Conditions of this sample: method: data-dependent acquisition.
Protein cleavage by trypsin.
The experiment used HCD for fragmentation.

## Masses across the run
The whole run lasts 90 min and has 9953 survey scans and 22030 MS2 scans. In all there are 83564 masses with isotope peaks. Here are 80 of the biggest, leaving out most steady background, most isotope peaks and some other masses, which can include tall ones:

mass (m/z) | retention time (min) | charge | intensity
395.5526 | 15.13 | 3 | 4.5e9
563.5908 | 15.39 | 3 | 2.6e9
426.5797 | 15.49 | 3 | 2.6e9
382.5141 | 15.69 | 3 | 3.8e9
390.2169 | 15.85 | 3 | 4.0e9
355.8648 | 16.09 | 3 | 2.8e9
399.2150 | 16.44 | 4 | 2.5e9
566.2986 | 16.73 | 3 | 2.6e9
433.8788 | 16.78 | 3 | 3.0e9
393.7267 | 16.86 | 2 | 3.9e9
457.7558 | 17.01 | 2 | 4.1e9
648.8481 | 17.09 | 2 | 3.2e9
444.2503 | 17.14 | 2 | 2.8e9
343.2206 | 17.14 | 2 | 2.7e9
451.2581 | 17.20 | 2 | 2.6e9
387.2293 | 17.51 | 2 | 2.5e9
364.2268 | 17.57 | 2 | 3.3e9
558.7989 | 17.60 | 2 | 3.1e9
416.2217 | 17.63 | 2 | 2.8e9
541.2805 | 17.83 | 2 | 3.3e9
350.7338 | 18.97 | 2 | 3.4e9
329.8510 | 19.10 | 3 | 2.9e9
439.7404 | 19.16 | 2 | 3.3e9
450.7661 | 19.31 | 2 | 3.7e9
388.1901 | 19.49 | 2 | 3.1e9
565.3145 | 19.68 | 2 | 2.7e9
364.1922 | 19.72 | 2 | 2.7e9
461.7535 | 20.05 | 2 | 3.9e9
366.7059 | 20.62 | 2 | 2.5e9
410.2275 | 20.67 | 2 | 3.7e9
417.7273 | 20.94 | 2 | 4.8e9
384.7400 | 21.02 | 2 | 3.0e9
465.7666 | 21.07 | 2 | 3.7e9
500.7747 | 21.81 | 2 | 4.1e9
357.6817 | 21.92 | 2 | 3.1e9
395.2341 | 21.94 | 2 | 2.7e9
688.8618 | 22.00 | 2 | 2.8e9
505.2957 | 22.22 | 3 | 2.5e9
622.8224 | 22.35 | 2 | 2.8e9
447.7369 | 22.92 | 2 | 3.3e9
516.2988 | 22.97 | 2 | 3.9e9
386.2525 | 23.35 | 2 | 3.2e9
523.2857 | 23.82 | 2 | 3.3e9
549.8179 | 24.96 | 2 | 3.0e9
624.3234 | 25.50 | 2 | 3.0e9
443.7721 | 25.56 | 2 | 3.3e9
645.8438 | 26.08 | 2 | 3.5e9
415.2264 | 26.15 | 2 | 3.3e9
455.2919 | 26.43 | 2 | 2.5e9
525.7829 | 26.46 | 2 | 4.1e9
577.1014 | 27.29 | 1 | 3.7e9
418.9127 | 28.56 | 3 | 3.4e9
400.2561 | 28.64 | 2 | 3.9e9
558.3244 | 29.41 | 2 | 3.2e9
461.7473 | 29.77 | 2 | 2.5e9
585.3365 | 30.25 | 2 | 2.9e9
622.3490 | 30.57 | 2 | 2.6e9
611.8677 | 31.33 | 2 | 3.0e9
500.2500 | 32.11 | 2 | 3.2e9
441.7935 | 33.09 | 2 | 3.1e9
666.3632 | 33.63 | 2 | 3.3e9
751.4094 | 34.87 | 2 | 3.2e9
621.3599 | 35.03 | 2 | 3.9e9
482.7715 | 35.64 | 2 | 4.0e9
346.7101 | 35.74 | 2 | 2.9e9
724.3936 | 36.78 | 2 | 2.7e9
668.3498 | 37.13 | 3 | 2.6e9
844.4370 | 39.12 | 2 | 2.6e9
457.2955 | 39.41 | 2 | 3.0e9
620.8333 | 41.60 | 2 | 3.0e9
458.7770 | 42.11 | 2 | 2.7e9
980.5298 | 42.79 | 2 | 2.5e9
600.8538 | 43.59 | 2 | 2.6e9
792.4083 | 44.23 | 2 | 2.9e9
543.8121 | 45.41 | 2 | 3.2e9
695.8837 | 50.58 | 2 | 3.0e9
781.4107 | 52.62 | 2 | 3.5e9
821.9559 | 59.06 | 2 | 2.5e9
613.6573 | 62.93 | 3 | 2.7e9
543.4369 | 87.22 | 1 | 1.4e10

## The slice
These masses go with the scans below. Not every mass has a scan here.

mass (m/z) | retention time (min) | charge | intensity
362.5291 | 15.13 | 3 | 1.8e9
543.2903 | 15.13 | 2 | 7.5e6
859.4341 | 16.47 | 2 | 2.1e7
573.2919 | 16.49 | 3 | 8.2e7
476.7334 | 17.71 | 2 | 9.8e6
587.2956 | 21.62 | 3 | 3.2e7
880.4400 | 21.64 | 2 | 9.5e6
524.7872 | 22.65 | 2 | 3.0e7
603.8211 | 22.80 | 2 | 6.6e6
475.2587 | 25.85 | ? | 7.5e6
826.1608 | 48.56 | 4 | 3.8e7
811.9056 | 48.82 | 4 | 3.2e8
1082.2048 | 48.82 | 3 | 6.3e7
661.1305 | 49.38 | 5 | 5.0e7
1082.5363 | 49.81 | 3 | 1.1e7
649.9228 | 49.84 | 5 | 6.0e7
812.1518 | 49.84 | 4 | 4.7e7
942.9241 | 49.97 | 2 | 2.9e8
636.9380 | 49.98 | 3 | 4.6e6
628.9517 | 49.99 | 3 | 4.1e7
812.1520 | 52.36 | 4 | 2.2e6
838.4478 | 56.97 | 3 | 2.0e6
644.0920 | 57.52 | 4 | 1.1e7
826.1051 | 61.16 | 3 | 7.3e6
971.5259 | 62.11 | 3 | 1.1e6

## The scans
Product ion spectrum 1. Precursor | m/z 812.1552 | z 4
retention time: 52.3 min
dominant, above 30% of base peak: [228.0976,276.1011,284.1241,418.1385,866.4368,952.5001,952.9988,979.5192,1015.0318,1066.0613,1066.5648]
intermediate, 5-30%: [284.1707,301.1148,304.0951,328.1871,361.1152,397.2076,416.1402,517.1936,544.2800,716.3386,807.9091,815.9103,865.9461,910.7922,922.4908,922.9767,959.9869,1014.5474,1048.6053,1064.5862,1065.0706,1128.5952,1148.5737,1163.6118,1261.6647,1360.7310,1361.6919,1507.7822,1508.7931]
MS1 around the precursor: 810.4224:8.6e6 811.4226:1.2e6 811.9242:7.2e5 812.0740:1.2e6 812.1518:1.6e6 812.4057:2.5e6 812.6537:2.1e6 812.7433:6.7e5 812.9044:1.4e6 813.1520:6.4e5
Marked peaks: [(284.1707, "y2"), (815.9103, "y14²⁺"), (544.2800, "y14³⁺"), (866.4368, "y15²⁺"), (922.9767, "y16²⁺"), (979.5192, "y17²⁺"), (1015.0318, "y18²⁺"), (1064.5862, "y19²⁺"), (1128.5952, "y20²⁺"), (301.1148, "b3"), (416.1402, "b4"), (517.1936, "b5"), (807.9091, "p-NH3⁴⁺")]
Rank 1: DANDTGSTEVQVALLTAQIN[Deamidated]HLQGHFAEHK
Reliability: 40%
Other contenders: DANDTGSTEVQVALLTAQINHLQ[Deamidated]GHFAEHK, 25%; DANDTGSTEVQVALLTAQ[Deamidated]INHLQGHFAEHK, 20%

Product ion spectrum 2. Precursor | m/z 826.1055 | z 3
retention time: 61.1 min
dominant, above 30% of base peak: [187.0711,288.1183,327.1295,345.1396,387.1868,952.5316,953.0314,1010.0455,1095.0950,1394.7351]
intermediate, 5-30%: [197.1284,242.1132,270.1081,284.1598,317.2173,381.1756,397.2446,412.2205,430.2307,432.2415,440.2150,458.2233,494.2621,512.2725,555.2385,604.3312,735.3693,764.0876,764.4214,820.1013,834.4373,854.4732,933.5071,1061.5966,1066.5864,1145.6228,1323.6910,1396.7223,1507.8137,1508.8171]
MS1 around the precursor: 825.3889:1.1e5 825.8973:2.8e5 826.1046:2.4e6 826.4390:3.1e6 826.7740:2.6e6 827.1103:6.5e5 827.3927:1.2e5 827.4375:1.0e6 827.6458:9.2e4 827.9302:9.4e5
Marked peaks: [(317.2173, "y3"), (432.2415, "y4"), (604.3312, "y6"), (735.3693, "y7"), (834.4373, "y8"), (933.5071, "y9"), (1061.5966, "y10"), (1323.6910, "y12"), (1394.7351, "y13"), (1507.8137, "y14"), (854.4732, "y16²⁺"), (952.5316, "y18²⁺"), (1010.0455, "y19²⁺"), (1066.5864, "y20²⁺"), (1095.0950, "y21²⁺"), (1145.6228, "y22²⁺"), (764.0876, "y22³⁺"), (187.0711, "b2"), (288.1183, "b3"), (345.1396, "b4"), (458.2233, "b5"), (270.1081, "b3-H2O"), (327.1295, "b4-H2O"), (440.2150, "b5-H2O"), (555.2385, "b6-H2O"), (430.2307, "a5"), (820.1013, "p-H2O³⁺"), (197.1284, "int(PV)"), (284.1598, "int(PVS)"), (387.1868, "int(TGID)"), (397.2446, "int(PVSL)"), (764.4214, "y22³⁺ isotope"), (953.0314, "y18²⁺ isotope"), (1508.8171, "y14 isotope")]
Rank 1: DATGIDPVSLIAFDKVVMTADAVK
Reliability: 99%

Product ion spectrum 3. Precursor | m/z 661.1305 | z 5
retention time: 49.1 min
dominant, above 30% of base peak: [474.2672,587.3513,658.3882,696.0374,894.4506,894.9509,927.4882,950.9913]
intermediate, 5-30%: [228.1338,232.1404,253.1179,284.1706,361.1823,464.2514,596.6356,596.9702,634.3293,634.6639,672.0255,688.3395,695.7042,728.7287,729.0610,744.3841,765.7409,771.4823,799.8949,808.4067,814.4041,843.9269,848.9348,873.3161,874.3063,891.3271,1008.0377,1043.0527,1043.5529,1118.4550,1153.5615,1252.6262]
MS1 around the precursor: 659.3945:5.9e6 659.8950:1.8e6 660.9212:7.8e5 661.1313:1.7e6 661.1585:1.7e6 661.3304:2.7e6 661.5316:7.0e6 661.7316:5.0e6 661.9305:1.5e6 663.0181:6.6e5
Marked peaks: [(284.1706, "y2"), (688.3395, "y5"), (744.3841, "y12²⁺"), (808.4067, "y13²⁺"), (843.9269, "y14²⁺"), (894.4506, "y15²⁺"), (596.6356, "y15³⁺"), (950.9913, "y16²⁺"), (634.3293, "y16³⁺"), (672.0255, "y17³⁺"), (1043.0527, "y18²⁺"), (695.7042, "y18³⁺"), (728.7287, "y19³⁺"), (891.3271, "b9"), (1118.4550, "b11"), (799.8949, "y13-NH3²⁺"), (873.3161, "b9-H2O"), (874.3063, "b9-NH3"), (596.9702, "y15³⁺ isotope"), (634.6639, "y16³⁺ isotope"), (696.0374, "y18³⁺ isotope"), (729.0610, "y19³⁺ isotope"), (894.9509, "y15²⁺ isotope"), (1043.5529, "y18²⁺ isotope")]
Rank 1: DANDTGSTEVQVALLTAQINHLQGHFAE[Carbamidomethyl]HK
Reliability: 20%
Other contenders: DANDTGSTEVQVALLTAQINHLQGHFAEH[Carbamidomethyl]K, 5%

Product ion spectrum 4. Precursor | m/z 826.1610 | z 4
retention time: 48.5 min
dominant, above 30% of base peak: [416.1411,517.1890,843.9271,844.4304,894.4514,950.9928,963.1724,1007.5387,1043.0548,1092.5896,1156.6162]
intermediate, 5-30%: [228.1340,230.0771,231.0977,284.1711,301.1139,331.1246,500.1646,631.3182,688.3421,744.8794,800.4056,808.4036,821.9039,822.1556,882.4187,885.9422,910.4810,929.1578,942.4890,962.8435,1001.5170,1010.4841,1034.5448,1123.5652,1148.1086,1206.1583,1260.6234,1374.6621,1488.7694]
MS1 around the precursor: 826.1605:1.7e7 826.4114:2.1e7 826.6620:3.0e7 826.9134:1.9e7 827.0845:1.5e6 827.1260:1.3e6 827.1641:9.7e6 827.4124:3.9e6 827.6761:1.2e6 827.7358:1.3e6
Marked peaks: [(284.1711, "y2"), (631.3182, "y5"), (882.4187, "y7"), (1010.4841, "y8"), (1123.5652, "y9"), (1260.6234, "y10"), (1374.6621, "y11"), (808.4036, "y13²⁺"), (843.9271, "y14²⁺"), (894.4514, "y15²⁺"), (950.9928, "y16²⁺"), (1007.5387, "y17²⁺"), (1043.0548, "y18²⁺"), (1092.5896, "y19²⁺"), (1156.6162, "y20²⁺"), (1206.1583, "y21²⁺"), (929.1578, "y25³⁺"), (962.8435, "y26³⁺"), (301.1139, "b3"), (416.1411, "b4"), (517.1890, "b5"), (885.9422, "y15-NH3²⁺"), (942.4890, "y16-NH3²⁺"), (1034.5448, "y18-NH3²⁺"), (1148.1086, "y20-NH3²⁺"), (500.1646, "b5-NH3"), (821.9039, "p-NH3⁴⁺"), (228.1340, "int(VQ)"), (230.0771, "int(ND)"), (231.0977, "int(TE)"), (331.1246, "int(NDT)"), (822.1556, "p-NH3⁴⁺ isotope"), (844.4304, "y14²⁺ isotope"), (963.1724, "y26³⁺ isotope")]
Rank 1: DANDTGSTEVQVALLTAQINHLQGH[Carbamidomethyl]FAEHK
Reliability: 45%
Other contenders: DANDTGSTEVQVALLTAQINHLQGHFAE[Carbamidomethyl]HK, 20%

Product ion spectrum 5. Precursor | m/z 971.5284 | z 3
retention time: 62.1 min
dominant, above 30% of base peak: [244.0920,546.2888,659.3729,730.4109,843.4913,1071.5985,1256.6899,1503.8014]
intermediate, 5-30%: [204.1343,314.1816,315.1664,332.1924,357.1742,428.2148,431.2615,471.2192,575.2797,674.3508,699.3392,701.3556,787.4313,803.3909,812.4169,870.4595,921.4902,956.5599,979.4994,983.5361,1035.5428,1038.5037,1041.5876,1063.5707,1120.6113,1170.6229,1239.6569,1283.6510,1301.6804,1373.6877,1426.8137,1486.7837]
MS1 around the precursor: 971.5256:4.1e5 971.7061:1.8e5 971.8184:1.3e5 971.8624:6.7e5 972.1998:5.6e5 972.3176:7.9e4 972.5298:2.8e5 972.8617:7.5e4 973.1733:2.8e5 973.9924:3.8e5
Marked peaks: [(204.1343, "y2"), (332.1924, "y3"), (431.2615, "y4"), (546.2888, "y5"), (659.3729, "y6"), (730.4109, "y7"), (843.4913, "y8"), (1071.5985, "y10"), (1256.6899, "y12"), (1063.5707, "y19²⁺"), (428.2148, "b4"), (575.2797, "b5"), (674.3508, "b6"), (787.4313, "b7"), (1373.6877, "b12"), (1486.7837, "b13"), (921.4902, "b16²⁺"), (1035.5428, "b18²⁺"), (314.1816, "y3-H2O"), (315.1664, "y3-NH3"), (1239.6569, "y12-NH3"), (244.0920, "int(QD)"), (357.1742, "int(LQD)"), (471.2192, "int(K[Acetyl]GQD)")]
Rank 1: ALQDFVIDKIDDLK[Acetyl]GQDIIALDVQGK
Reliability: 90%

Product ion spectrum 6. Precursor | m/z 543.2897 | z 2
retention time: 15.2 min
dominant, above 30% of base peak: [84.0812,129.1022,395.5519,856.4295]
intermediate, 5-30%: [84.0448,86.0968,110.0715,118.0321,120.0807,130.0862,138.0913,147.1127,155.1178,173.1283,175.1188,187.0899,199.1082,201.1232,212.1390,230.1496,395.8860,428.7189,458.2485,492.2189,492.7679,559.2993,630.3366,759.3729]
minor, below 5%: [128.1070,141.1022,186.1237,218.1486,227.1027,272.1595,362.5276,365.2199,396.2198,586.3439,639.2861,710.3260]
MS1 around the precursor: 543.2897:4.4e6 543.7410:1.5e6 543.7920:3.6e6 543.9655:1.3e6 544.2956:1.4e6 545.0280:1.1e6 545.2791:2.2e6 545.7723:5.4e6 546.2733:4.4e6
Marked peaks: [(147.1127, "y1"), (218.1486, "y2"), (365.2199, "y3"), (559.2993, "y5"), (630.3366, "y6"), (759.3729, "y7"), (856.4295, "y8"), (428.7189, "y8²⁺"), (492.7679, "y9²⁺"), (230.1496, "b2"), (129.1022, "y1-H2O"), (130.0862, "y1-NH3"), (201.1232, "y2-NH3"), (212.1390, "b2-H2O"), (492.2189, "int(PEAGH)"), (639.2861, "int(PEAGHF)"), (84.0448, "Imm-E-H2O"), (84.0812, "Imm-K-NH3"), (110.0715, "Imm-H"), (120.0807, "Imm-F")]
Rank 1: TKPEAGHFAK
Reliability: 99%

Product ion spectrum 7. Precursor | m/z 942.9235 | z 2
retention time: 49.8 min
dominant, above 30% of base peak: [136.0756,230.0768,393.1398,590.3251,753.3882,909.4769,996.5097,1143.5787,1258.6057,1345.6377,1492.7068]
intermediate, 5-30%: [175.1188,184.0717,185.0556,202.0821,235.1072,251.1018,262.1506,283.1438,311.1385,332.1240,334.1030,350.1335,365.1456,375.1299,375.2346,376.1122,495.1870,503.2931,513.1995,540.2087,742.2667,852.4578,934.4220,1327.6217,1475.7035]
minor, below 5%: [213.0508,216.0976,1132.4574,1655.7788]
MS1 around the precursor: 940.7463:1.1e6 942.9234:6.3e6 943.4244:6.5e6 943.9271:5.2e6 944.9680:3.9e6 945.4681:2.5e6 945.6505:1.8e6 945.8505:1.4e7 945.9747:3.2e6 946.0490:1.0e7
Marked peaks: [(175.1188, "y1"), (262.1506, "y2"), (375.2346, "y3"), (503.2931, "y4"), (590.3251, "y5"), (753.3882, "y6"), (852.4578, "y7"), (909.4769, "y8"), (996.5097, "y9"), (1143.5787, "y10"), (1258.6057, "y11"), (1345.6377, "y12"), (1492.7068, "y13"), (1655.7788, "y14"), (230.0768, "b2"), (393.1398, "b3"), (540.2087, "b4"), (742.2667, "b6"), (1132.4574, "b10"), (1327.6217, "y12-H2O"), (213.0508, "b2-NH3"), (375.1299, "b3-H2O"), (376.1122, "b3-NH3"), (202.0821, "a2"), (365.1456, "a3"), (216.0976, "int(SQ)"), (235.1072, "int(FS)"), (251.1018, "int(YS)"), (283.1438, "int(YF-CO)"), (311.1385, "int(YF)"), (332.1240, "int(FSD-H2O)"), (350.1335, "int(FSD)"), (513.1995, "int(DYFS)"), (136.0756, "Imm-Y")]
Rank 1: NDYFSDFSGVYSQISR
Reliability: 99%

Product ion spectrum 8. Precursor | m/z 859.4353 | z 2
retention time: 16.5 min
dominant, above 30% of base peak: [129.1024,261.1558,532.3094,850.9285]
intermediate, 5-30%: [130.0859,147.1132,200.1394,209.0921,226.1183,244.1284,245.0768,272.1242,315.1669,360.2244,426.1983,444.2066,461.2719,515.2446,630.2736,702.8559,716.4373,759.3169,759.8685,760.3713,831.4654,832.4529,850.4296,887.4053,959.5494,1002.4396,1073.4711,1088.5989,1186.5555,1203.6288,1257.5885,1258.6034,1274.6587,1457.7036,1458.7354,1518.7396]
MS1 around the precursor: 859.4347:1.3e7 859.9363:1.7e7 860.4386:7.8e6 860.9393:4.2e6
Marked peaks: [(147.1132, "y1"), (261.1558, "y2"), (360.2244, "y3"), (461.2719, "y4"), (532.3094, "y5"), (716.4373, "y7"), (831.4654, "y8"), (959.5494, "y9"), (1088.5989, "y10"), (1203.6288, "y11"), (1274.6587, "y12"), (1518.7396, "y14"), (759.8685, "y14²⁺"), (200.1394, "b2"), (315.1669, "b3"), (444.2066, "b4"), (515.2446, "b5"), (630.2736, "b6"), (759.3169, "b7"), (887.4053, "b8"), (1002.4396, "b9"), (1073.4711, "b10"), (1186.5555, "b11"), (1257.5885, "b12"), (1457.7036, "b14"), (129.1024, "y1-H2O"), (130.0859, "y1-NH3"), (244.1284, "y2-NH3"), (426.1983, "b4-H2O"), (850.4296, "p-H2O²⁺"), (850.9285, "p-NH3²⁺"), (245.0768, "int(DE)"), (760.3713, "y14²⁺ isotope")]
Rank 1: AKDEADEKDAIATVNK
Reliability: 99%

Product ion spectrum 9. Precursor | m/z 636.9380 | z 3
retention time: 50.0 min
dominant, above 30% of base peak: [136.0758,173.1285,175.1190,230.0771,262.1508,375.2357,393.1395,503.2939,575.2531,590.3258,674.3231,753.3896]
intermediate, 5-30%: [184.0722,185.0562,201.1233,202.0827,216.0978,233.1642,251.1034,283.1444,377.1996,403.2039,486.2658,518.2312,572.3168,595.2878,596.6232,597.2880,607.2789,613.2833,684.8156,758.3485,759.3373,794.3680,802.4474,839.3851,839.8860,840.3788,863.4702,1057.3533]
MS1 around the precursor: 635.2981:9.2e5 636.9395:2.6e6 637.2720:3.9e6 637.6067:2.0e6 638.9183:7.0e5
Compared with scan 7, this peptide measures about 23.96 Da heavier. Recurring here: that scan's b2, b3, y1, y2, y3, y4, y5 and y6.
Marked peaks: [(175.1190, "y1"), (262.1508, "y2"), (375.2357, "y3"), (503.2939, "y4"), (590.3258, "y5"), (753.3896, "y6"), (377.1996, "y6²⁺"), (230.0771, "b2"), (393.1395, "b3"), (1057.3533, "b9"), (486.2658, "y4-NH3"), (572.3168, "y5-H2O"), (202.0827, "a2"), (173.1285, "int(IS-CO)"), (201.1233, "int(IS)"), (216.0978, "int(SQ)"), (251.1034, "int(YS)"), (136.0758, "Imm-Y")]
Rank 1: NDYFSDFSGVYSQISR + an aluminium ion in place of three protons (+23.958 Da) (site open)
Reliability: 90%

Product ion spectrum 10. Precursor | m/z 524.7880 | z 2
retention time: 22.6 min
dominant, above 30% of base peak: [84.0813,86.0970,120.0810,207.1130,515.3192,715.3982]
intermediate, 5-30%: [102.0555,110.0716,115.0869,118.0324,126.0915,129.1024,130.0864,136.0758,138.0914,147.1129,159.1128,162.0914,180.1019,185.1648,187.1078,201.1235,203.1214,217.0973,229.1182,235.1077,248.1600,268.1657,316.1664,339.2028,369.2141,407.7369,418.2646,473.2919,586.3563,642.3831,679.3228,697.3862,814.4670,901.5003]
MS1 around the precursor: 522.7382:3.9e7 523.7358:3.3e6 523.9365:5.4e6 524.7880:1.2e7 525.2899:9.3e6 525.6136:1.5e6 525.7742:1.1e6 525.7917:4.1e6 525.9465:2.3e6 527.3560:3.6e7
Marked peaks: [(147.1129, "y1"), (248.1600, "y2"), (418.2646, "y3"), (515.3192, "y4"), (586.3563, "y5"), (715.3982, "y6"), (814.4670, "y7"), (407.7369, "y7²⁺"), (901.5003, "y8"), (235.1077, "b2"), (129.1024, "y1-H2O"), (130.0864, "y1-NH3"), (697.3862, "y6-H2O"), (217.0973, "b2-H2O"), (316.1664, "b3-H2O"), (207.1130, "a2"), (159.1128, "int(SV-CO)"), (187.1078, "int(SV)"), (201.1235, "int(VE-CO)"), (229.1182, "int(VE)"), (268.1657, "int(PK[Acetyl])"), (339.2028, "int(APK[Acetyl])"), (369.2141, "int(PK[Acetyl]T)"), (84.0813, "Imm-K-NH3"), (102.0555, "Imm-E"), (120.0810, "Imm-F"), (126.0915, "Imm-K(ac)-NH3")]
Rank 1: FSVEAPK[Acetyl]TK
Reliability: 90%

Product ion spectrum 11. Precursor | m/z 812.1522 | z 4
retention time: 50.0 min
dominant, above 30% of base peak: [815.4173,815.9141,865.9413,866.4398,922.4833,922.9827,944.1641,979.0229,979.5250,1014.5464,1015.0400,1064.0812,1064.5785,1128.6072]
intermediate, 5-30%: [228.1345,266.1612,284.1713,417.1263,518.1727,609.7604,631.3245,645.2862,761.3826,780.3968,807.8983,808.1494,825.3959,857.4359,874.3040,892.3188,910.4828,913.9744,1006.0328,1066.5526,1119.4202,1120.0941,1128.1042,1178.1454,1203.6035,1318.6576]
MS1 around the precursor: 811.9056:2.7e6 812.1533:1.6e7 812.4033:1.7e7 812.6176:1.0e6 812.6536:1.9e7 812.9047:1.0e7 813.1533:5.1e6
Marked peaks: [(284.1713, "y2"), (631.3245, "y5"), (825.3959, "y7"), (1066.5526, "y9"), (1203.6035, "y10"), (815.4173, "y14²⁺"), (865.9413, "y15²⁺"), (922.4833, "y16²⁺"), (979.0229, "y17²⁺"), (1014.5464, "y18²⁺"), (1064.0812, "y19²⁺"), (1128.1042, "y20²⁺"), (417.1263, "b4"), (518.1727, "b5"), (892.3188, "b9"), (266.1612, "y2-H2O"), (857.4359, "y15-NH3²⁺"), (913.9744, "y16-NH3²⁺"), (1006.0328, "y18-NH3²⁺"), (874.3040, "b9-H2O"), (807.8983, "p-NH3⁴⁺"), (228.1345, "int(VQ)"), (808.1494, "p-NH3⁴⁺ isotope"), (815.9141, "y14²⁺ isotope"), (866.4398, "y15²⁺ isotope"), (922.9827, "y16²⁺ isotope"), (979.5250, "y17²⁺ isotope"), (1015.0400, "y18²⁺ isotope"), (1064.5785, "y19²⁺ isotope"), (1128.6072, "y20²⁺ isotope")]
Rank 1: DAN[Deamidated]DTGSTEVQVALLTAQINHLQGHFAEHK
Reliability: 95%

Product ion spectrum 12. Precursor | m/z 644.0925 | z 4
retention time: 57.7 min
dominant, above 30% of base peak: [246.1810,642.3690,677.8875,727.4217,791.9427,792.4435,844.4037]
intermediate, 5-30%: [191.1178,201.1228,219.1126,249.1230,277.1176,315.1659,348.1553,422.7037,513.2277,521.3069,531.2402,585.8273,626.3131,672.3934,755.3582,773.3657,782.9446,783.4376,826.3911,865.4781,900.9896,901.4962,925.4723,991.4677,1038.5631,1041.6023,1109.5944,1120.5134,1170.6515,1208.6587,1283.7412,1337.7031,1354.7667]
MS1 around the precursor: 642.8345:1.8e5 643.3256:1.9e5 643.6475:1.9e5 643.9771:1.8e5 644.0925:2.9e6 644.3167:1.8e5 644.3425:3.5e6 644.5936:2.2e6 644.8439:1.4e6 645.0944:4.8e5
Marked peaks: [(246.1810, "y2"), (672.3934, "y6"), (1041.6023, "y9"), (521.3069, "y9²⁺"), (1170.6515, "y10"), (585.8273, "y10²⁺"), (1283.7412, "y11"), (642.3690, "y11²⁺"), (1354.7667, "y12"), (677.8875, "y12²⁺"), (727.4217, "y13²⁺"), (791.9427, "y14²⁺"), (865.4781, "y15²⁺"), (900.9896, "y16²⁺"), (315.1659, "b3"), (531.2402, "b5"), (773.3657, "b7"), (844.4037, "b8"), (422.7037, "b8²⁺"), (991.4677, "b9"), (1120.5134, "b10"), (782.9446, "y14-H2O²⁺"), (513.2277, "b5-H2O"), (626.3131, "b6-H2O"), (755.3582, "b7-H2O"), (826.3911, "b8-H2O"), (191.1178, "int(AF-CO)"), (201.1228, "int(TV)"), (219.1126, "int(AF)"), (249.1230, "int(FE-CO)"), (277.1176, "int(FE)"), (348.1553, "int(EAF)"), (792.4435, "y14²⁺ isotope"), (901.4962, "y16²⁺ isotope")]
Rank 1: [Acetyl]-SGKSELEAFEVALENVRPTVEVK
Reliability: 50%
Other contenders: SGK[Acetyl]SELEAFEVALENVRPTVEVK, 35%

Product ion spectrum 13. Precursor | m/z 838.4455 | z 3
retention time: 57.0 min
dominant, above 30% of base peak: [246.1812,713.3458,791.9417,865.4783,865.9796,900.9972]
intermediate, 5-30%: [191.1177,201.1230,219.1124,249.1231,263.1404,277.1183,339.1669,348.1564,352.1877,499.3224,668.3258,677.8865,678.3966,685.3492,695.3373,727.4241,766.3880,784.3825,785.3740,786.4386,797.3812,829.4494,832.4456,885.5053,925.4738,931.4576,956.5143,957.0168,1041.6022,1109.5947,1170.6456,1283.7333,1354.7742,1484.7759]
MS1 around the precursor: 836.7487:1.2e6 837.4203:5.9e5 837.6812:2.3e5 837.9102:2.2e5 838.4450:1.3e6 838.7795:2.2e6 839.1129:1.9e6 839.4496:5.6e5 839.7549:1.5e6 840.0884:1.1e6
Marked peaks: [(246.1812, "y2"), (1041.6022, "y9"), (1170.6456, "y10"), (1283.7333, "y11"), (1354.7742, "y12"), (677.8865, "y12²⁺"), (727.4241, "y13²⁺"), (791.9417, "y14²⁺"), (865.4783, "y15²⁺"), (900.9972, "y16²⁺"), (956.5143, "y17²⁺"), (713.3458, "b7"), (784.3825, "b8"), (931.4576, "b9"), (695.3373, "b7-H2O"), (785.3740, "b15-NH3²⁺"), (685.3492, "a7"), (832.4456, "p-H2O³⁺"), (191.1177, "int(AF-CO)"), (201.1230, "int(TV)"), (219.1124, "int(AF)"), (249.1231, "int(FE-CO)"), (277.1183, "int(FE)"), (348.1564, "int(AFE)"), (865.9796, "y15²⁺ isotope"), (957.0168, "y17²⁺ isotope")]
Rank 1: SGKSELE[Dehydrated]AFEVALENVRPTVEVK
Reliability: 35%

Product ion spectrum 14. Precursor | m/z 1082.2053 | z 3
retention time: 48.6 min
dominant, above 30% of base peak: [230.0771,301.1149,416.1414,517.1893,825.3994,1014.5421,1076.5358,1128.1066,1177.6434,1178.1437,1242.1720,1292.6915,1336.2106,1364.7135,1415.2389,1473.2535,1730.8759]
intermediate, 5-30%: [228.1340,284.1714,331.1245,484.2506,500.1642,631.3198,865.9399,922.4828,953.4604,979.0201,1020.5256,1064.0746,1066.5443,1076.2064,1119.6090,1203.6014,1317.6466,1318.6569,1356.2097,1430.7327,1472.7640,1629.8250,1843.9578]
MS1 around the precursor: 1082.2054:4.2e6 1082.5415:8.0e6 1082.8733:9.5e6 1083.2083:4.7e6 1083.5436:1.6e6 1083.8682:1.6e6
Against scan 11, the neutral mass is about 0.99 Da lighter. Recurring here: that scan's y9, y10, y15²⁺, y16²⁺, y17²⁺, y18²⁺, y19²⁺ and y20²⁺. Moved by the same mass: that scan's b4 to 416.1414, b5 to 517.1893.
Marked peaks: [(284.1714, "y2"), (484.2506, "y4"), (631.3198, "y5"), (825.3994, "y7"), (953.4604, "y8"), (1066.5443, "y9"), (1203.6014, "y10"), (1317.6466, "y11"), (1430.7327, "y12"), (1629.8250, "y14"), (1730.8759, "y15"), (865.9399, "y15²⁺"), (1843.9578, "y16"), (922.4828, "y16²⁺"), (979.0201, "y17²⁺"), (1014.5421, "y18²⁺"), (1064.0746, "y19²⁺"), (1128.1066, "y20²⁺"), (1177.6434, "y21²⁺"), (1242.1720, "y22²⁺"), (1292.6915, "y23²⁺"), (1336.2106, "y24²⁺"), (1364.7135, "y25²⁺"), (1415.2389, "y26²⁺"), (301.1149, "b3"), (416.1414, "b4"), (517.1893, "b5"), (1356.2097, "y25-NH3²⁺"), (500.1642, "b5-NH3"), (1076.2064, "p-H2O³⁺"), (1076.5358, "p-NH3³⁺"), (228.1340, "int(VQ)"), (230.0771, "int(ND)"), (331.1245, "int(NDT)"), (1178.1437, "y21²⁺ isotope"), (1318.6569, "y11 isotope")]
Rank 1: DANDTGSTEVQVALLTAQINHLQGHFAEHK
Reliability: 99%

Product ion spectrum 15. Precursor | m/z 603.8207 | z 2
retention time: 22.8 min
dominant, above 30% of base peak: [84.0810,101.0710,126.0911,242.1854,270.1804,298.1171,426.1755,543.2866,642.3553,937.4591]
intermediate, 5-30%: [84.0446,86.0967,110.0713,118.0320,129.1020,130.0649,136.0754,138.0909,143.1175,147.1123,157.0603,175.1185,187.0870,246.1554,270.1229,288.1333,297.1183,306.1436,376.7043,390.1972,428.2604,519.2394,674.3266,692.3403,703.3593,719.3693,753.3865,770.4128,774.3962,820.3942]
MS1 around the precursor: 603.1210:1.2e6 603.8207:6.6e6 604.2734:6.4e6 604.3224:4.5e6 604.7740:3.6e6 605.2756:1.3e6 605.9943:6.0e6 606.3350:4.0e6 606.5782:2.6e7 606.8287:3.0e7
Marked peaks: [(147.1123, "y1"), (390.1972, "y4"), (519.2394, "y5"), (703.3593, "y7"), (774.3962, "y8"), (937.4591, "y9"), (270.1804, "b2"), (129.1020, "y1-H2O"), (143.1175, "a1"), (242.1854, "a2"), (306.1436, "int(YAA)"), (84.0446, "Imm-E-H2O"), (84.0810, "Imm-K-NH3"), (86.0967, "Imm-L/I"), (126.0911, "Imm-K(ac)-NH3"), (136.0754, "Imm-Y")]
Rank 1: K[Acetyl]VYAAIEAGDK
Reliability: 90%

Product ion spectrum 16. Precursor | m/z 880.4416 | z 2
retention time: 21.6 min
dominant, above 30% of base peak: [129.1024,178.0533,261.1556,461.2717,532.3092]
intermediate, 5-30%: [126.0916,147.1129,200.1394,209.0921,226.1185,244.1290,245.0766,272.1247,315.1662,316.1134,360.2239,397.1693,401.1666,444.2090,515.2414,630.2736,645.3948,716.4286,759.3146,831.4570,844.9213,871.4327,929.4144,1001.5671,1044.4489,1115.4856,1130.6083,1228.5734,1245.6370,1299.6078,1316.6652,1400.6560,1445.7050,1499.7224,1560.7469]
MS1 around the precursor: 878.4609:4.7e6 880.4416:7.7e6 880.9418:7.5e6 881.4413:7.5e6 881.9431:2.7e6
Against scan 8, the neutral mass is about 42.01 Da heavier. Shared peaks include scan 8's b7, y1, y2, y3, y4, y5, y7 and y8. Shifted by that mass: scan 8's b8 to 929.4144, b9 to 1044.4489, b10 to 1115.4856, b11 to 1228.5734, b12 to 1299.6078.
Marked peaks: [(147.1129, "y1"), (261.1556, "y2"), (360.2239, "y3"), (461.2717, "y4"), (532.3092, "y5"), (645.3948, "y6"), (716.4286, "y7"), (831.4570, "y8"), (1001.5671, "y9"), (1130.6083, "y10"), (1245.6370, "y11"), (1316.6652, "y12"), (1445.7050, "y13"), (1560.7469, "y14"), (844.9213, "y15²⁺"), (200.1394, "b2"), (315.1662, "b3"), (444.2090, "b4"), (515.2414, "b5"), (630.2736, "b6"), (759.3146, "b7"), (929.4144, "b8"), (1044.4489, "b9"), (1115.4856, "b10"), (1228.5734, "b11"), (1299.6078, "b12"), (1400.6560, "b13"), (1499.7224, "b14"), (129.1024, "y1-H2O"), (244.1290, "y2-NH3"), (871.4327, "p-H2O²⁺"), (245.0766, "int(DE)"), (316.1134, "int(DEA)"), (126.0916, "Imm-K(ac)-NH3")]
Rank 1: AKDEADEK[Acetyl]DAIATVNK
Reliability: 90%

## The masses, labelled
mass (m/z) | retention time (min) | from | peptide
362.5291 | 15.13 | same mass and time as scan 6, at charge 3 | TKPEAGHFAK
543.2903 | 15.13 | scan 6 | TKPEAGHFAK
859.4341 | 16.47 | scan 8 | AKDEADEKDAIATVNK
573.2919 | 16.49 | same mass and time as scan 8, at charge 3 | AKDEADEKDAIATVNK
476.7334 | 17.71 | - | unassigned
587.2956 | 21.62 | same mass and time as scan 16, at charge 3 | AKDEADEK[Acetyl]DAIATVNK
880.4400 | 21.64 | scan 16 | AKDEADEK[Acetyl]DAIATVNK
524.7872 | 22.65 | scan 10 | FSVEAPK[Acetyl]TK
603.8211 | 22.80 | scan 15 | K[Acetyl]VYAAIEAGDK
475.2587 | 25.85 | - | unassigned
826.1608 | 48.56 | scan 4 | DANDTGSTEVQVALLTAQINHLQGH[Carbamidomethyl]FAEHK (only a guess)
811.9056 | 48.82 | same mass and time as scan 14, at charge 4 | DANDTGSTEVQVALLTAQINHLQGHFAEHK
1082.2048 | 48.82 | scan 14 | DANDTGSTEVQVALLTAQINHLQGHFAEHK
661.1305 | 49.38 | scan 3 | DANDTGSTEVQVALLTAQINHLQGHFAE[Carbamidomethyl]HK (only a guess)
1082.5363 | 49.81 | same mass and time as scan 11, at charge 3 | DAN[Deamidated]DTGSTEVQVALLTAQINHLQGHFAEHK
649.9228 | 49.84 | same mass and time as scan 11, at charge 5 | DAN[Deamidated]DTGSTEVQVALLTAQINHLQGHFAEHK
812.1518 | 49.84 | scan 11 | DAN[Deamidated]DTGSTEVQVALLTAQINHLQGHFAEHK
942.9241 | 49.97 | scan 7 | NDYFSDFSGVYSQISR
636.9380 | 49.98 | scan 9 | NDYFSDFSGVYSQISR plus an aluminium ion in place of three protons (+23.958 Da), site not determined
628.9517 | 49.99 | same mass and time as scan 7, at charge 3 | NDYFSDFSGVYSQISR
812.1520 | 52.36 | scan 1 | DANDTGSTEVQVALLTAQIN[Deamidated]HLQGHFAEHK (site uncertain)
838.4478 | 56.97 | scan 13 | SGKSELE[Dehydrated]AFEVALENVRPTVEVK (only a guess)
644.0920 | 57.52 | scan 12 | [Acetyl]-SGKSELEAFEVALENVRPTVEVK (site uncertain)
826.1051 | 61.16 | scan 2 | DATGIDPVSLIAFDKVVMTADAVK
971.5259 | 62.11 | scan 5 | ALQDFVIDKIDDLK[Acetyl]GQDIIALDVQGK